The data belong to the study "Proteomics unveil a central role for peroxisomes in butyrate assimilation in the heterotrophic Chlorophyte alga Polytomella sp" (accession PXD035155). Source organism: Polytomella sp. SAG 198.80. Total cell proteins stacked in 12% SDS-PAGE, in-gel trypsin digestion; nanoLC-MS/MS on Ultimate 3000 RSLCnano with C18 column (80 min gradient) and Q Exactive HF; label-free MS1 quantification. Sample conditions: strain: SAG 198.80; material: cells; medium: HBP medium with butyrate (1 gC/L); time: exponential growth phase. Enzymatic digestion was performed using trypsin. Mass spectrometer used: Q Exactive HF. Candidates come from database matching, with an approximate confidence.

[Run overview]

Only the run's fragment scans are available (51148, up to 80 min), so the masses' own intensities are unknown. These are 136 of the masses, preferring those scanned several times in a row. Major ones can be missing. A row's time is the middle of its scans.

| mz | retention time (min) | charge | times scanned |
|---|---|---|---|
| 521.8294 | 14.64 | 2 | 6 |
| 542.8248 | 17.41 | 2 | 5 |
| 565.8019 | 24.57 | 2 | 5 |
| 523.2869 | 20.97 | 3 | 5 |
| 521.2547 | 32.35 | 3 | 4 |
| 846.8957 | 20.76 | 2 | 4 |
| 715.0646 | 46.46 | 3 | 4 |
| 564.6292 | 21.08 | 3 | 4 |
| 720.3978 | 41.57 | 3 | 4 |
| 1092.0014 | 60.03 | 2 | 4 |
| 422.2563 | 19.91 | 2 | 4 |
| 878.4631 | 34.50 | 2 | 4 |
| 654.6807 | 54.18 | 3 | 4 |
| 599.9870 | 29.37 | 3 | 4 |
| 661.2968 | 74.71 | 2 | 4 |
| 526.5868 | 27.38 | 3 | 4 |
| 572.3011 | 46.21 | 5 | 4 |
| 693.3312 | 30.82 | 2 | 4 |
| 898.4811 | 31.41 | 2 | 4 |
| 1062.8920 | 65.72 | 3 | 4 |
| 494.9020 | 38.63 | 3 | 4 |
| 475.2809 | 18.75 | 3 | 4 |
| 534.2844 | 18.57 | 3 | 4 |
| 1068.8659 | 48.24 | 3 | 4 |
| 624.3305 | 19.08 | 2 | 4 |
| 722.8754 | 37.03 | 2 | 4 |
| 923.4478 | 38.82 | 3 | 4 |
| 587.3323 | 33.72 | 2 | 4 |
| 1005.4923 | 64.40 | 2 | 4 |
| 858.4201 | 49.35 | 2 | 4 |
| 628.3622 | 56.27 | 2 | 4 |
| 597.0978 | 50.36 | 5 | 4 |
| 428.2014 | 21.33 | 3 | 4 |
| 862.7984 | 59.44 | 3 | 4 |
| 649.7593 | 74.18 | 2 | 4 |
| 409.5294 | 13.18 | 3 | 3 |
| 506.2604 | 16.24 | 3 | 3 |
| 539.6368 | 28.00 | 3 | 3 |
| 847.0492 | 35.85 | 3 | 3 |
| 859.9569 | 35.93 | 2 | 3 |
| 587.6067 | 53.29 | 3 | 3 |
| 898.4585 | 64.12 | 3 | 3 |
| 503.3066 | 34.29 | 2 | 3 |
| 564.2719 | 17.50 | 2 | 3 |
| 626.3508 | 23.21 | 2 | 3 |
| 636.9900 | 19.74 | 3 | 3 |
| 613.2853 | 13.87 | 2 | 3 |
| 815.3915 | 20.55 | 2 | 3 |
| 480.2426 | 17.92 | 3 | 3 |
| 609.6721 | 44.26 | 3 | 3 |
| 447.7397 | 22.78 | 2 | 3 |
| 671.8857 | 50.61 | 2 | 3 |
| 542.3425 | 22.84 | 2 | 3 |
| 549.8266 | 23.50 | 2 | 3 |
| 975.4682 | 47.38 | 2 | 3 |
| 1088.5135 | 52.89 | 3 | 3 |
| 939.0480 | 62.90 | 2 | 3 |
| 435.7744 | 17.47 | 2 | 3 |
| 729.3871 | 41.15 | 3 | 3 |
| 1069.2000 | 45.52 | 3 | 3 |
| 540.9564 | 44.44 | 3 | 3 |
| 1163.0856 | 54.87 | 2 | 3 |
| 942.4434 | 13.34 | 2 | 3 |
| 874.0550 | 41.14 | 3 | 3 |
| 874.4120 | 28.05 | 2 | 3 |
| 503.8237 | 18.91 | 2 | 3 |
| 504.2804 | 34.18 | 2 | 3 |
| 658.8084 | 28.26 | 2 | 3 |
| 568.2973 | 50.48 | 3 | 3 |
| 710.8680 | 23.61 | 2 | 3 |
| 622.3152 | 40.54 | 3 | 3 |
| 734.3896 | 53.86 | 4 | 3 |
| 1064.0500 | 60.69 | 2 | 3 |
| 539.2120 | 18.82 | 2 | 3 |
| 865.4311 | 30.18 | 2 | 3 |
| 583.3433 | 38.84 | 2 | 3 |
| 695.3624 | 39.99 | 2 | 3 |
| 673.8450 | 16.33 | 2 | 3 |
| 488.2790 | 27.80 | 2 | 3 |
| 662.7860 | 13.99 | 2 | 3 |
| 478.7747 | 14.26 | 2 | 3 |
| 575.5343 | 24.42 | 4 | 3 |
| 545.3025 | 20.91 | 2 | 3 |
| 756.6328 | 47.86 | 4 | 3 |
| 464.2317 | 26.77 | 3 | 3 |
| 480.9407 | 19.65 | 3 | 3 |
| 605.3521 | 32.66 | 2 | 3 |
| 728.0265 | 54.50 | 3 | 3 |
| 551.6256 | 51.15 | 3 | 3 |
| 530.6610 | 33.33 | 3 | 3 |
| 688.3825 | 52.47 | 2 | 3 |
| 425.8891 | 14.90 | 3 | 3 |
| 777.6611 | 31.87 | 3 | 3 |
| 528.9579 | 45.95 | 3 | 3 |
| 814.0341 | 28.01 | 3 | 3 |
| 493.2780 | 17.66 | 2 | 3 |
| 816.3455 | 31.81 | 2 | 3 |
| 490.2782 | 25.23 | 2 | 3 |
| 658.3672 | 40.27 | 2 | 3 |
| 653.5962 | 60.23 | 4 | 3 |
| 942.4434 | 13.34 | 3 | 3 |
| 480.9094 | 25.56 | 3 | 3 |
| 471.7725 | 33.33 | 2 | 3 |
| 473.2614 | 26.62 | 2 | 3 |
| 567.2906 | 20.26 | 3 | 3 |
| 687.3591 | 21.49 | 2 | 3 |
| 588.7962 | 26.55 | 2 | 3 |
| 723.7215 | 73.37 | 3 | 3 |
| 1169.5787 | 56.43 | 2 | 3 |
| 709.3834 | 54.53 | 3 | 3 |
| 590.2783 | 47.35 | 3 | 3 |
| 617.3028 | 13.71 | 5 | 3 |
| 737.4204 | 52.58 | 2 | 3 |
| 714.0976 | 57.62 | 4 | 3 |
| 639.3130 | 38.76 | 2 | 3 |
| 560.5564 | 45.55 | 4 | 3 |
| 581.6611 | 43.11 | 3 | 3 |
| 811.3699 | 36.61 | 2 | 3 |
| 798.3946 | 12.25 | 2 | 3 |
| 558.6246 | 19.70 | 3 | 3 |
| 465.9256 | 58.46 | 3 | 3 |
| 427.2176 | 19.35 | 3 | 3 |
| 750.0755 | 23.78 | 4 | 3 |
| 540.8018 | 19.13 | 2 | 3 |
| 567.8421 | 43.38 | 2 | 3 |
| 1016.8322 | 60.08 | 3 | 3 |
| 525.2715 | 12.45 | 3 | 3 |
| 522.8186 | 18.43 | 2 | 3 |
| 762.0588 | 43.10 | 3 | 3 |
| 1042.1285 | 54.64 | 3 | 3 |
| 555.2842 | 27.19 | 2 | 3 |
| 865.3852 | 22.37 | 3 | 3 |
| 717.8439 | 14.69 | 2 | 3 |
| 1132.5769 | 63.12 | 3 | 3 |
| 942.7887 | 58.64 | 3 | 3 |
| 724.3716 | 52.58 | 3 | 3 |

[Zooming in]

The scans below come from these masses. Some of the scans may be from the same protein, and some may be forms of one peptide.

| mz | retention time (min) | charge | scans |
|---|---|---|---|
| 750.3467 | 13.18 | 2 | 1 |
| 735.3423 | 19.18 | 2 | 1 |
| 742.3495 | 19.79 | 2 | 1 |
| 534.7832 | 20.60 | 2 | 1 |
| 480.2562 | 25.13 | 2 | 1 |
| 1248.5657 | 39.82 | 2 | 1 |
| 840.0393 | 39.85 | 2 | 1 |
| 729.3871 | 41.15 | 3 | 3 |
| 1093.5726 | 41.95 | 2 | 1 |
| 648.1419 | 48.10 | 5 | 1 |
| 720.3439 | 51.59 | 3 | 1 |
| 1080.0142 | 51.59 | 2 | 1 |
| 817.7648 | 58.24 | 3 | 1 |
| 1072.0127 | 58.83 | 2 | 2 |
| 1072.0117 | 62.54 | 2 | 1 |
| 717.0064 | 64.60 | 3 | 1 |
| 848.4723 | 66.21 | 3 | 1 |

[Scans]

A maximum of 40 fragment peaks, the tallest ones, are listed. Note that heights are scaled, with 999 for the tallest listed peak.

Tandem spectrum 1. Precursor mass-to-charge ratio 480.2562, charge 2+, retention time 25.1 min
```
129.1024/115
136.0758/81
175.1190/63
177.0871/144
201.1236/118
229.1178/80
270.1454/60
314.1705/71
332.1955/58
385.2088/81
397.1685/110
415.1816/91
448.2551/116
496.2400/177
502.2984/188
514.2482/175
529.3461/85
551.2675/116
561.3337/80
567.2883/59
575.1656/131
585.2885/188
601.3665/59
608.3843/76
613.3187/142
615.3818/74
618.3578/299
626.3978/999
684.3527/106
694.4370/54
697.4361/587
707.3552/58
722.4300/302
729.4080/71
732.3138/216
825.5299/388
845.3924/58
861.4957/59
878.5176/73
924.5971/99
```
Call: EAVDVVAVSA
Chance of being right: 0.99
Source protein: ATP citrate synthase (PPAR00522_LOCUS18302, A0A6U0YAY1, Polytomella parva)
Peaks accounted for: y2 177.0871 | b4 415.1816 | b5 514.2482 | b6 613.3187 | b7 684.3527 | b4-H2O 397.1685 | b5-H2O 496.2400
Further peaks fit a co-eluting peptide: SSLVEVKAPGIIAR/3 at m/z 480.62, with y1 175.1190 | y5 529.3461 | y6 626.3978 | y7 697.4361 | y8 825.5299 | y9 924.5971

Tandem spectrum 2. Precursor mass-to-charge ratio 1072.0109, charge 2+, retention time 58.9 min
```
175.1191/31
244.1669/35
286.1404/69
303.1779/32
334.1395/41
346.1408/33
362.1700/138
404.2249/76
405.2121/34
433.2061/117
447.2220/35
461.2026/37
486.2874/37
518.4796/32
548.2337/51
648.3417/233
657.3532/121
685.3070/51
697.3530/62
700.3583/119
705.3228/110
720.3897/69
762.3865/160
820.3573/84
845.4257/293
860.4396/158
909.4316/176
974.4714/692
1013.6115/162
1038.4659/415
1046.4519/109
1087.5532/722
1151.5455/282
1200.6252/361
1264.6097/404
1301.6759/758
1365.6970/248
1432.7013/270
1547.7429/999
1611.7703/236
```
Call: VFDAVDMTLLEM[Oxidation]NPFTQR
Chance of being right: 0.99
Source protein: ATP citrate synthase (PPAR00522_LOCUS18302, A0A6U0YAY1, Polytomella parva)
Peaks accounted for: y1 175.1191 | y2 303.1779 | y3 404.2249 | y5 648.3417 | y6 762.3865 | y7 909.4316 | y8 1038.4659 | y9 1151.5455 | y11 1365.6970 | y13 1611.7703 | b3 362.1700 | b4 433.2061 | y7-CH4SO 845.4257 | y11-CH4SO 1301.6759 | y13-CH4SO 1547.7429 | b9-H2O 974.4714 | b10-H2O 1087.5532 | a4 405.2121 | int(DAV) 286.1404 | int(FDA) 334.1395 | int(VDM) 346.1408 | int(DMTL) 461.2026

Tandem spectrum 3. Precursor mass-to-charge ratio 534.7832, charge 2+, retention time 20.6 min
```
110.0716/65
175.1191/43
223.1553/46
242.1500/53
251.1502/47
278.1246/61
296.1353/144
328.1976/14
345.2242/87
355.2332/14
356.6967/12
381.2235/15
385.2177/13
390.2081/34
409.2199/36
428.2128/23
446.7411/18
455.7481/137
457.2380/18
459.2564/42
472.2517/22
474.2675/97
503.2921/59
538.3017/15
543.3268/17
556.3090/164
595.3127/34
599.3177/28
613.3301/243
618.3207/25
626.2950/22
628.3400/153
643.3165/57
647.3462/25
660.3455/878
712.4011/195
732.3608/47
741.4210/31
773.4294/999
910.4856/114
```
Call: SAHLWEGLR
Chance of being right: 0.99
Source protein: ATP citrate synthase (PPAR00522_LOCUS18302, A0A6U0YAY1, Polytomella parva)
Peaks accounted for: y1 175.1191 | y3 345.2242 | y4 474.2675 | y5 660.3455 | y6 773.4294 | y7 910.4856 | y7^2 455.7481 | b3 296.1353 | b4 409.2199 | y3-NH3 328.1976 | y4-NH3 457.2380 | y5-NH3 643.3165 | y7-H2O^2 446.7411 | b3-H2O 278.1246 | a4 381.2235 | int(HL-CO) 223.1553 | int(HL) 251.1502 | imm. H 110.0716

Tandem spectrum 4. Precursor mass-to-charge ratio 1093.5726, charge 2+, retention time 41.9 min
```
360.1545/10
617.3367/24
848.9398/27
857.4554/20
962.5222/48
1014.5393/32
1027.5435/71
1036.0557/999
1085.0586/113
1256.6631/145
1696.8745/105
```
Call: DFPLPFGRPLTAQESQVQR
Chance of being right: 0.90
Source protein: ATP citrate synthase (PPAR00522_LOCUS18302, A0A6U0YAY1, Polytomella parva)
Peaks accounted for: y5 617.3367 | y11 1256.6631 | y15^2 857.4554 | y17^2 962.5222 | y18^2 1036.0557 | b3 360.1545 | b9 1027.5435 | y15-NH3 1696.8745 | y15-NH3^2 848.9398 | p-NH3^2 1085.0586

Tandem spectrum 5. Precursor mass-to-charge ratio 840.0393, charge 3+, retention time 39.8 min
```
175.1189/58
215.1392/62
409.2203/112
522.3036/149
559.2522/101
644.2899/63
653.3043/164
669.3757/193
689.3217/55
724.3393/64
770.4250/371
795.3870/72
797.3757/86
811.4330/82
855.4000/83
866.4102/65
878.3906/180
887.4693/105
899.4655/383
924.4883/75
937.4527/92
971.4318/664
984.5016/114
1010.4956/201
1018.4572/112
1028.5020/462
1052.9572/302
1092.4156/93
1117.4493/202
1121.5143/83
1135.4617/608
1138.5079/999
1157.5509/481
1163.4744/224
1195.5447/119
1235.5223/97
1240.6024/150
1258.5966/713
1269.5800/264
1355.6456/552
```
Call: ELGNYGEYSGAPTEEETFLYAR + a sodium ion in place of a proton (+21.982 Da) (site open)
Chance of being right: 0.90
Source protein: ATP citrate synthase (PPAR00522_LOCUS18302, A0A6U0YAY1, Polytomella parva)
Peaks accounted for: y1 175.1189 | y3 409.2203 | y4 522.3036 | y5 669.3757 | y6 770.4250 | y7 899.4655 | y8 1028.5020 | y9 1157.5509 | y10 1258.5966 | y11 1355.6456 | y17^2 971.4318 | y18^2 1052.9572 | y20^2 1138.5079 | b10 1092.4156 | b11 1163.4744 | y8-H2O 1010.4956 | y10-H2O 1240.6024 | b5-H2O 559.2522 | a2 215.1392 | a11 1135.4617

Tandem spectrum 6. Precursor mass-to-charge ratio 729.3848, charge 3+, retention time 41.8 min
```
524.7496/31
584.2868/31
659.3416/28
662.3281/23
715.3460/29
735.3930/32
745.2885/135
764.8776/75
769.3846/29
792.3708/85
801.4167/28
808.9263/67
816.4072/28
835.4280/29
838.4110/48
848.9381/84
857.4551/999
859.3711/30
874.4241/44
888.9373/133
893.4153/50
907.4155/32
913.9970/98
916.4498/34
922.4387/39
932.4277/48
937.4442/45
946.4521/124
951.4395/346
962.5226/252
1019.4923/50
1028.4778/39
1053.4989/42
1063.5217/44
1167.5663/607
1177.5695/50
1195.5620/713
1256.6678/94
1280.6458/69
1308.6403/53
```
The same neutral mass as scan 4, at another charge and at about the same time. The peaks in common include scan 4's y11, y15^2 and y17^2.
Call: DFPLPFGRPLTAQESQVQR
Chance of being right: 0.90
Source protein: ATP citrate synthase (PPAR00522_LOCUS18302, A0A6U0YAY1, Polytomella parva)
Peaks accounted for: y11 1256.6678 | y13^2 735.3930 | y14^2 808.9263 | y15^2 857.4551 | y16^2 913.9970 | y17^2 962.5226 | y15-NH3^2 848.9381

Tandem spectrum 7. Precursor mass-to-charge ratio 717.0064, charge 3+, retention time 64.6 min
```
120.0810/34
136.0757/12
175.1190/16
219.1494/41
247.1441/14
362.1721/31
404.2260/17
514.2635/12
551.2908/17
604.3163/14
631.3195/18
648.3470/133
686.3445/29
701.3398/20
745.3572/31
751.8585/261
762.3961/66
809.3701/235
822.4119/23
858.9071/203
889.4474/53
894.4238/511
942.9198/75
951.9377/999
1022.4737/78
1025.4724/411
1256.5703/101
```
Compared with scan 2, this peptide measures about 5.99 Da heavier. The peaks in common include that scan's b3, y1, y3, y5 and y6.
Call: VFDAVDMTLLEMNPFTQR plus a sodium ion in place of a proton (+21.982 Da), site not determined
Chance of being right: 0.90
Source protein: ATP citrate synthase (PPAR00522_LOCUS18302, A0A6U0YAY1, Polytomella parva)
Peaks accounted for: y1 175.1190 | y3 404.2260 | y4 551.2908 | y5 648.3470 | y6 762.3961 | y11^2 686.3445 | y12^2 751.8585 | y13^2 809.3701 | y14^2 858.9071 | y15^2 894.4238 | y16^2 951.9377 | y17^2 1025.4724 | b2 247.1441 | b3 362.1721 | y5-NH3 631.3195 | y6-NH3 745.3572 | b5-H2O 514.2635 | a2 219.1494 | imm. F 120.0810

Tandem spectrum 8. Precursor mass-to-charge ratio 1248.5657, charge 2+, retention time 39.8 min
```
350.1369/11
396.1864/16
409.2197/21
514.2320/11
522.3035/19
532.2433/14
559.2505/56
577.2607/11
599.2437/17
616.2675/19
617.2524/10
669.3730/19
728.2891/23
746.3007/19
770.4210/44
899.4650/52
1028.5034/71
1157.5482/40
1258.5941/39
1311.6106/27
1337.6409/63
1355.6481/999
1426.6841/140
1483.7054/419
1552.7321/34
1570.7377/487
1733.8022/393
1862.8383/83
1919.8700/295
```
Relative to scan 5, the neutral mass is about 21.98 Da lighter. Recurring here: scan 5's y4, y5, y6, y7, y8, y9, y10 and y11.
Call: ELGNYGEYSGAPTEEETFLYAR
Chance of being right: 0.99
Source protein: ATP citrate synthase (PPAR00522_LOCUS18302, A0A6U0YAY1, Polytomella parva)
Peaks accounted for: y3 409.2197 | y4 522.3035 | y5 669.3730 | y6 770.4210 | y7 899.4650 | y8 1028.5034 | y9 1157.5482 | y10 1258.5941 | y11 1355.6481 | y12 1426.6841 | y13 1483.7054 | y14 1570.7377 | y15 1733.8022 | y16 1862.8383 | y17 1919.8700 | b5 577.2607 | y11-H2O 1337.6409 | y14-H2O 1552.7321 | b4-H2O 396.1864 | b5-H2O 559.2505 | b6-H2O 616.2675 | b6-NH3 617.2524 | b7-NH3 746.3007 | int(YGE) 350.1369

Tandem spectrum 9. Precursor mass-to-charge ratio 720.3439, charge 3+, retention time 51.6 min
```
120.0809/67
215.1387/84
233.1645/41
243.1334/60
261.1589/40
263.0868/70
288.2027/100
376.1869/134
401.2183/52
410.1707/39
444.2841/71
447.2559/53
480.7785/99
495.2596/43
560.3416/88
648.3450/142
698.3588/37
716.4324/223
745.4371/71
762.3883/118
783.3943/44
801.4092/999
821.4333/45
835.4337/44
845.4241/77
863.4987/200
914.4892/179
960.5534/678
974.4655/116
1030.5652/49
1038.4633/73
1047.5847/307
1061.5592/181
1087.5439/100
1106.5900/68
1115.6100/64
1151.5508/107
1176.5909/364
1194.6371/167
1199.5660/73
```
Compared with scan 2, this peptide measures about 16.00 Da heavier. The peaks in common include that scan's y5, y6, y8 and y9.
Call: VFDAVDM[Oxidation]TLLEM[Oxidation]NPFTQR
Chance of being right: 0.60
Source protein: ATP citrate synthase (PPAR00522_LOCUS18302, A0A6U0YAY1, Polytomella parva), if the peptide is right
Peaks accounted for: y5 648.3450 | y6 762.3883 | y8 1038.4633 | y9 1151.5508 | y7-CH4SO 845.4241 | y8-CH4SO 974.4655 | imm. F 120.0809
Further peaks fit a co-eluting peptide: ELFSPFGVINSVK/2 at m/z 718.89, with b2 243.1334 | y4 447.2559 | y5 560.3416 | y7 716.4324 | y8 863.4987 | y9 960.5534 | y10 1047.5847

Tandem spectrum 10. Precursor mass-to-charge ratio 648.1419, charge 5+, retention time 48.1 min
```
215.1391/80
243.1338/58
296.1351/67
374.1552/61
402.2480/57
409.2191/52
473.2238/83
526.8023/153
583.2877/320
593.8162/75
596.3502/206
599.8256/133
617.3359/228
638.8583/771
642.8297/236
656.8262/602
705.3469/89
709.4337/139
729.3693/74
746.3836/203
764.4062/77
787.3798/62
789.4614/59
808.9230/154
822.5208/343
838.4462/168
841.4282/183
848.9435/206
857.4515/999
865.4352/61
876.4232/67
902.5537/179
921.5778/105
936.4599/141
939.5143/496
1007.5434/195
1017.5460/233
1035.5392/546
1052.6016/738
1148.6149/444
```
Call: SAHLWEGLRDFPLPFGRPLTAQESQVQR selected as M+1
Chance of being right: 0.90
Source protein: ATP citrate synthase (PPAR00522_LOCUS18302, A0A6U0YAY1, Polytomella parva)
Peaks accounted for: y3 402.2480 | y5 617.3359 | y6 746.3836 | y14^2 808.9230 | y15^2 857.4515 | y19^3 729.3693 | b3 296.1351 | b4 409.2191 | b10^2 583.2877 | b11^2 656.8262 | b12^2 705.3469 | b20^3 764.4062 | y15-NH3^2 848.9435 | b8-H2O 876.4232

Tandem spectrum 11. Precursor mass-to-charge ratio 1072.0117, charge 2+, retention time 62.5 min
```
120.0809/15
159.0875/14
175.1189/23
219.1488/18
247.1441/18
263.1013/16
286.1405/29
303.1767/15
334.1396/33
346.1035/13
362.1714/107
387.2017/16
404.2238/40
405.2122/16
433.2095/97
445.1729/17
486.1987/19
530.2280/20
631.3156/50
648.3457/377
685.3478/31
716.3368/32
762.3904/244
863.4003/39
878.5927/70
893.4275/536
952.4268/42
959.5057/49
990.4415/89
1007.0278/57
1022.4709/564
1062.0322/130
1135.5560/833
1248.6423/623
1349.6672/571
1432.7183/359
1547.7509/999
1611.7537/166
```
Same precursor as scan 2, but 4 min later. A modification may sit on another residue here, which would move the fragments between the two sites. Shared peaks include that scan's b3, b4, y1, y2, y3, y5, y6 and y13.
Call: VFDAVDM[Oxidation]TLLEMNPFTQR
Chance of being right: 0.99
Source protein: ATP citrate synthase (PPAR00522_LOCUS18302, A0A6U0YAY1, Polytomella parva)
Peaks accounted for: y1 175.1189 | y2 303.1767 | y3 404.2238 | y5 648.3457 | y6 762.3904 | y7 893.4275 | y8 1022.4709 | y9 1135.5560 | y10 1248.6423 | y13 1611.7537 | b2 247.1441 | b3 362.1714 | b4 433.2095 | y3-NH3 387.2017 | y5-NH3 631.3156 | y12-CH4SO 1432.7183 | y13-CH4SO 1547.7509 | a2 219.1488 | a4 405.2122 | int(FD) 263.1013 | int(DAV) 286.1405 | int(FDA) 334.1396 | imm. F 120.0809

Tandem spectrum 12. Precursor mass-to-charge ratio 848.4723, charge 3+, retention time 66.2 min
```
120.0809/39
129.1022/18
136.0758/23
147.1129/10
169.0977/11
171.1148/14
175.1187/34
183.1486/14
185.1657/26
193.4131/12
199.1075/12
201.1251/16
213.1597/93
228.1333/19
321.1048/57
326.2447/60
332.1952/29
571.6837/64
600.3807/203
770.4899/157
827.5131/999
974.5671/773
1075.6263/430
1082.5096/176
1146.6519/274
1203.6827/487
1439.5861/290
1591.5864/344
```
Call: VLIVGGGIANMTDVGATFGGIIQALR
Chance of being right: 0.90
Source protein: ATP citrate synthase (PPAR00522_LOCUS18302, A0A6U0YAY1, Polytomella parva)
Peaks accounted for: y1 175.1187 | y5 600.3807 | y7 770.4899 | y8 827.5131 | y9 974.5671 | y10 1075.6263 | y11 1146.6519 | y12 1203.6827 | b2 213.1597 | b3 326.2447 | a2 185.1657 | int(GGI) 228.1333 | imm. F 120.0809

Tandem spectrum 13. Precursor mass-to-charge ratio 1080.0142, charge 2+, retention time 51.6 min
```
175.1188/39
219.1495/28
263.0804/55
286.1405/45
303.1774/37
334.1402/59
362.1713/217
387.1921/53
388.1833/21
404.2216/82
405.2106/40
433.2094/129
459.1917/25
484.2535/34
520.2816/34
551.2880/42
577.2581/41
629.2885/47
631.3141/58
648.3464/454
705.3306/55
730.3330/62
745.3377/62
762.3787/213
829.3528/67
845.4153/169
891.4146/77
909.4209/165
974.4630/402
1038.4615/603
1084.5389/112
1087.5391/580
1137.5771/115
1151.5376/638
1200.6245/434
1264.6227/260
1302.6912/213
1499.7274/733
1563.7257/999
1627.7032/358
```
Relative to scan 11, the neutral mass is about 16.01 Da heavier. The peaks in common include that scan's b3, b4, y1, y2, y3, y5 and y6. Shifted by that mass: scan 11's y7 to 909.4209, y8 to 1038.4615, y9 to 1151.5376, y10 to 1264.6227.
Call: VFDAVDM[Oxidation]TLLEM[Oxidation]NPFTQR
Chance of being right: 0.99
Source protein: ATP citrate synthase (PPAR00522_LOCUS18302, A0A6U0YAY1, Polytomella parva)
Peaks accounted for: y1 175.1188 | y2 303.1774 | y3 404.2216 | y4 551.2880 | y5 648.3464 | y6 762.3787 | y7 909.4209 | y8 1038.4615 | y9 1151.5376 | y10 1264.6227 | b3 362.1713 | b4 433.2094 | y3-NH3 387.1921 | y5-NH3 631.3141 | y7-H2O 891.4146 | y8-CH4SO 974.4630 | y10-CH4SO 1200.6245 | b6-H2O 629.2885 | b7-CH4SO 730.3330 | a2 219.1495 | a4 405.2106 | int(DAV) 286.1405 | int(FDA) 334.1402

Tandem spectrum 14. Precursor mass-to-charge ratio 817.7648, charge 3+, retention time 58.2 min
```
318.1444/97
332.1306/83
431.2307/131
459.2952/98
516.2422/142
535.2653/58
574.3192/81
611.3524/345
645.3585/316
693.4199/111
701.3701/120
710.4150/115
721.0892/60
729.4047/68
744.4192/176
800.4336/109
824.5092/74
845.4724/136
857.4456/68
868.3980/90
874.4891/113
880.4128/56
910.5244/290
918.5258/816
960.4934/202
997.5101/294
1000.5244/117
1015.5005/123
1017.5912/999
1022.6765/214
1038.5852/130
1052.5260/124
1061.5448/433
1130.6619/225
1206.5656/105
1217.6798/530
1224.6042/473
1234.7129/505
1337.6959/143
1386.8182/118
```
Call: VW[Dioxidation]LLAAGGGASVIYTDTVADLGAAK
Chance of being right: 0.85
Source protein: ATP citrate synthase (PPAR00522_LOCUS18302, A0A6U0YAY1, Polytomella parva)
Peaks accounted for: y5 459.2952 | y6 574.3192 | y7 645.3585 | y8 744.4192 | y9 845.4724 | y10 960.4934 | y11 1061.5448 | y12 1224.6042 | y13 1337.6959 | b2 318.1444 | b3 431.2307 | b8 800.4336 | b9 857.4456 | b11 1015.5005 | b11-H2O 997.5101

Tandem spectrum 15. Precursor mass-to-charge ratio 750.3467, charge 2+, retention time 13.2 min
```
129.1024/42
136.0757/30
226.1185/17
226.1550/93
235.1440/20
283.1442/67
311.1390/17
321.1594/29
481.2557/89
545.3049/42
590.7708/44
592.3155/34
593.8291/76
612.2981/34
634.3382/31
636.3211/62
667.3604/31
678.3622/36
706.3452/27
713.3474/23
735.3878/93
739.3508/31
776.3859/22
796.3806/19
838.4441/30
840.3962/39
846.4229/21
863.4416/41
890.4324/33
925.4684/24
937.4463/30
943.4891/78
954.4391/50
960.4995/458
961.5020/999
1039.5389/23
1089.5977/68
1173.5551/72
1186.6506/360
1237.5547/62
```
Call: VYGPENTM[Oxidation]TGIC[Propionamide]K
Chance of being right: 0.40
Source protein: ATP citrate synthase (PPAR00522_LOCUS18302, A0A6U0YAY1, Polytomella parva), if the peptide is right
Peaks accounted for: y2 321.1594 | y5 592.3155 | y6 739.3508 | y7 840.3962 | y8 954.4391 | y10^2 590.7708 | y11 1237.5547 | y1-H2O 129.1024 | y11-CH4SO 1173.5551 | a2 235.1440 | imm. Y 136.0757

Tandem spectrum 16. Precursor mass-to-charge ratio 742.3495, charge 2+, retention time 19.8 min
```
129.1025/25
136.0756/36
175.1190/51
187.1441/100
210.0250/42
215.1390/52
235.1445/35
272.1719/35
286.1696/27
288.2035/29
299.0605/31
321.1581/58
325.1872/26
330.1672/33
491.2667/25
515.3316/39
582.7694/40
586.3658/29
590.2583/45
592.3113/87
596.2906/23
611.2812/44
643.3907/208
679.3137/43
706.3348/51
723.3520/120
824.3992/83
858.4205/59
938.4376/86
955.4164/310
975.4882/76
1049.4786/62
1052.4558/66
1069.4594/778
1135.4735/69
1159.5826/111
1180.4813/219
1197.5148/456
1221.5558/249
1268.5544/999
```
Call: VYGPENTMTGIC[Propionamide]K
Chance of being right: 0.75
Source protein: ATP citrate synthase (PPAR00522_LOCUS18302, A0A6U0YAY1, Polytomella parva), if the peptide is right
Peaks accounted for: y2 321.1581 | y4 491.2667 | y5 592.3113 | y6 723.3520 | y7 824.3992 | y8 938.4376 | y10^2 582.7694 | y11 1221.5558 | y11^2 611.2812 | y1-H2O 129.1025 | y9-H2O 1049.4786 | a2 235.1445 | imm. Y 136.0756

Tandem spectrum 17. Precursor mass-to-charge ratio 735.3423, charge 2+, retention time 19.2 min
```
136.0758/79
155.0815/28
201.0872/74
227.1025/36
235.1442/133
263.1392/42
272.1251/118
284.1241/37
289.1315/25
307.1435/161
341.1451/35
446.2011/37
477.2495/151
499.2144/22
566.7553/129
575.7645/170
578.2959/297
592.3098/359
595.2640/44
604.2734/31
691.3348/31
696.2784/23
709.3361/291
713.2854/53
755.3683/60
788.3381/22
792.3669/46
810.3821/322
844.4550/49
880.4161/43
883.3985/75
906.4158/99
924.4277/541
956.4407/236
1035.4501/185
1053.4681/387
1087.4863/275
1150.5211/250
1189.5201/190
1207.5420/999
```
Call: VYGPENTMTGIC[Carbamidomethyl]K
Chance of being right: 0.99
Source protein: ATP citrate synthase (PPAR00522_LOCUS18302, A0A6U0YAY1, Polytomella parva)
Peaks accounted for: y2 307.1435 | y4 477.2495 | y5 578.2959 | y6 709.3361 | y7 810.3821 | y8 924.4277 | y9 1053.4681 | y10 1150.5211 | y10^2 575.7645 | y11 1207.5420 | y11^2 604.2734 | b2 263.1392 | y2-H2O 289.1315 | y7-H2O 792.3669 | y8-H2O 906.4158 | y9-H2O 1035.4501 | y10-H2O^2 566.7553 | y11-H2O^2 595.2640 | a2 235.1442 | int(GP) 155.0815 | int(PE) 227.1025 | int(GPE) 284.1241 | int(PEN) 341.1451 | imm. Y 136.0758

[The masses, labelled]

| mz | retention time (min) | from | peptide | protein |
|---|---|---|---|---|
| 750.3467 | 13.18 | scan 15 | VYGPENTM[Oxidation]TGIC[Propionamide]K (only a guess) | ATP citrate synthase (A0A6U0YAY1), if the peptide is right |
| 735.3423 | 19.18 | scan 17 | VYGPENTMTGIC[Carbamidomethyl]K | ATP citrate synthase (A0A6U0YAY1) |
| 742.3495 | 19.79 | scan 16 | VYGPENTMTGIC[Propionamide]K (uncertain) | ATP citrate synthase (A0A6U0YAY1), if the peptide is right |
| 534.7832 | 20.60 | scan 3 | SAHLWEGLR | ATP citrate synthase (A0A6U0YAY1) |
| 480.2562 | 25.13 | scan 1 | EAVDVVAVSA | ATP citrate synthase (A0A6U0YAY1) |
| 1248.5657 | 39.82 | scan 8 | ELGNYGEYSGAPTEEETFLYAR | ATP citrate synthase (A0A6U0YAY1) |
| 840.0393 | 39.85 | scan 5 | ELGNYGEYSGAPTEEETFLYAR with a sodium ion in place of a proton (+21.982 Da) (unlocalised) | ATP citrate synthase (A0A6U0YAY1) |
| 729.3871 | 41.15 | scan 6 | DFPLPFGRPLTAQESQVQR | ATP citrate synthase (A0A6U0YAY1) |
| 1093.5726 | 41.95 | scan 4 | DFPLPFGRPLTAQESQVQR | ATP citrate synthase (A0A6U0YAY1) |
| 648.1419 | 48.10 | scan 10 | SAHLWEGLRDFPLPFGRPLTAQESQVQR selected as M+1 | ATP citrate synthase (A0A6U0YAY1) |
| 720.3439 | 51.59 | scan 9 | VFDAVDM[Oxidation]TLLEM[Oxidation]NPFTQR (uncertain) | ATP citrate synthase (A0A6U0YAY1), if the peptide is right |
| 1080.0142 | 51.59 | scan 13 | VFDAVDM[Oxidation]TLLEM[Oxidation]NPFTQR | ATP citrate synthase (A0A6U0YAY1) |
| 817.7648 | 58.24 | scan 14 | VW[Dioxidation]LLAAGGGASVIYTDTVADLGAAK | ATP citrate synthase (A0A6U0YAY1) |
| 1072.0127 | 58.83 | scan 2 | VFDAVDMTLLEM[Oxidation]NPFTQR | ATP citrate synthase (A0A6U0YAY1) |
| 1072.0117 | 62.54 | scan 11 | VFDAVDM[Oxidation]TLLEMNPFTQR | ATP citrate synthase (A0A6U0YAY1) |
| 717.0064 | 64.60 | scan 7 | VFDAVDMTLLEMNPFTQR + a sodium ion in place of a proton (+21.982 Da) (site open) | ATP citrate synthase (A0A6U0YAY1) |
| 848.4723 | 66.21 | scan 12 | VLIVGGGIANMTDVGATFGGIIQALR | ATP citrate synthase (A0A6U0YAY1) |

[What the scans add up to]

- Scans 1, 2, 3, 4, 5, 6, 7, 8, 10, 11, 12, 13, 14 and 17: 9 peptides of ATP citrate synthase (PPAR00522_LOCUS18302, A0A6U0YAY1, Polytomella parva). These scans cover residues 198-215, 241-268, 288-334, 354-379 and 421-443 of its 443 residues. Scans 9, 15 and 16 may belong here too.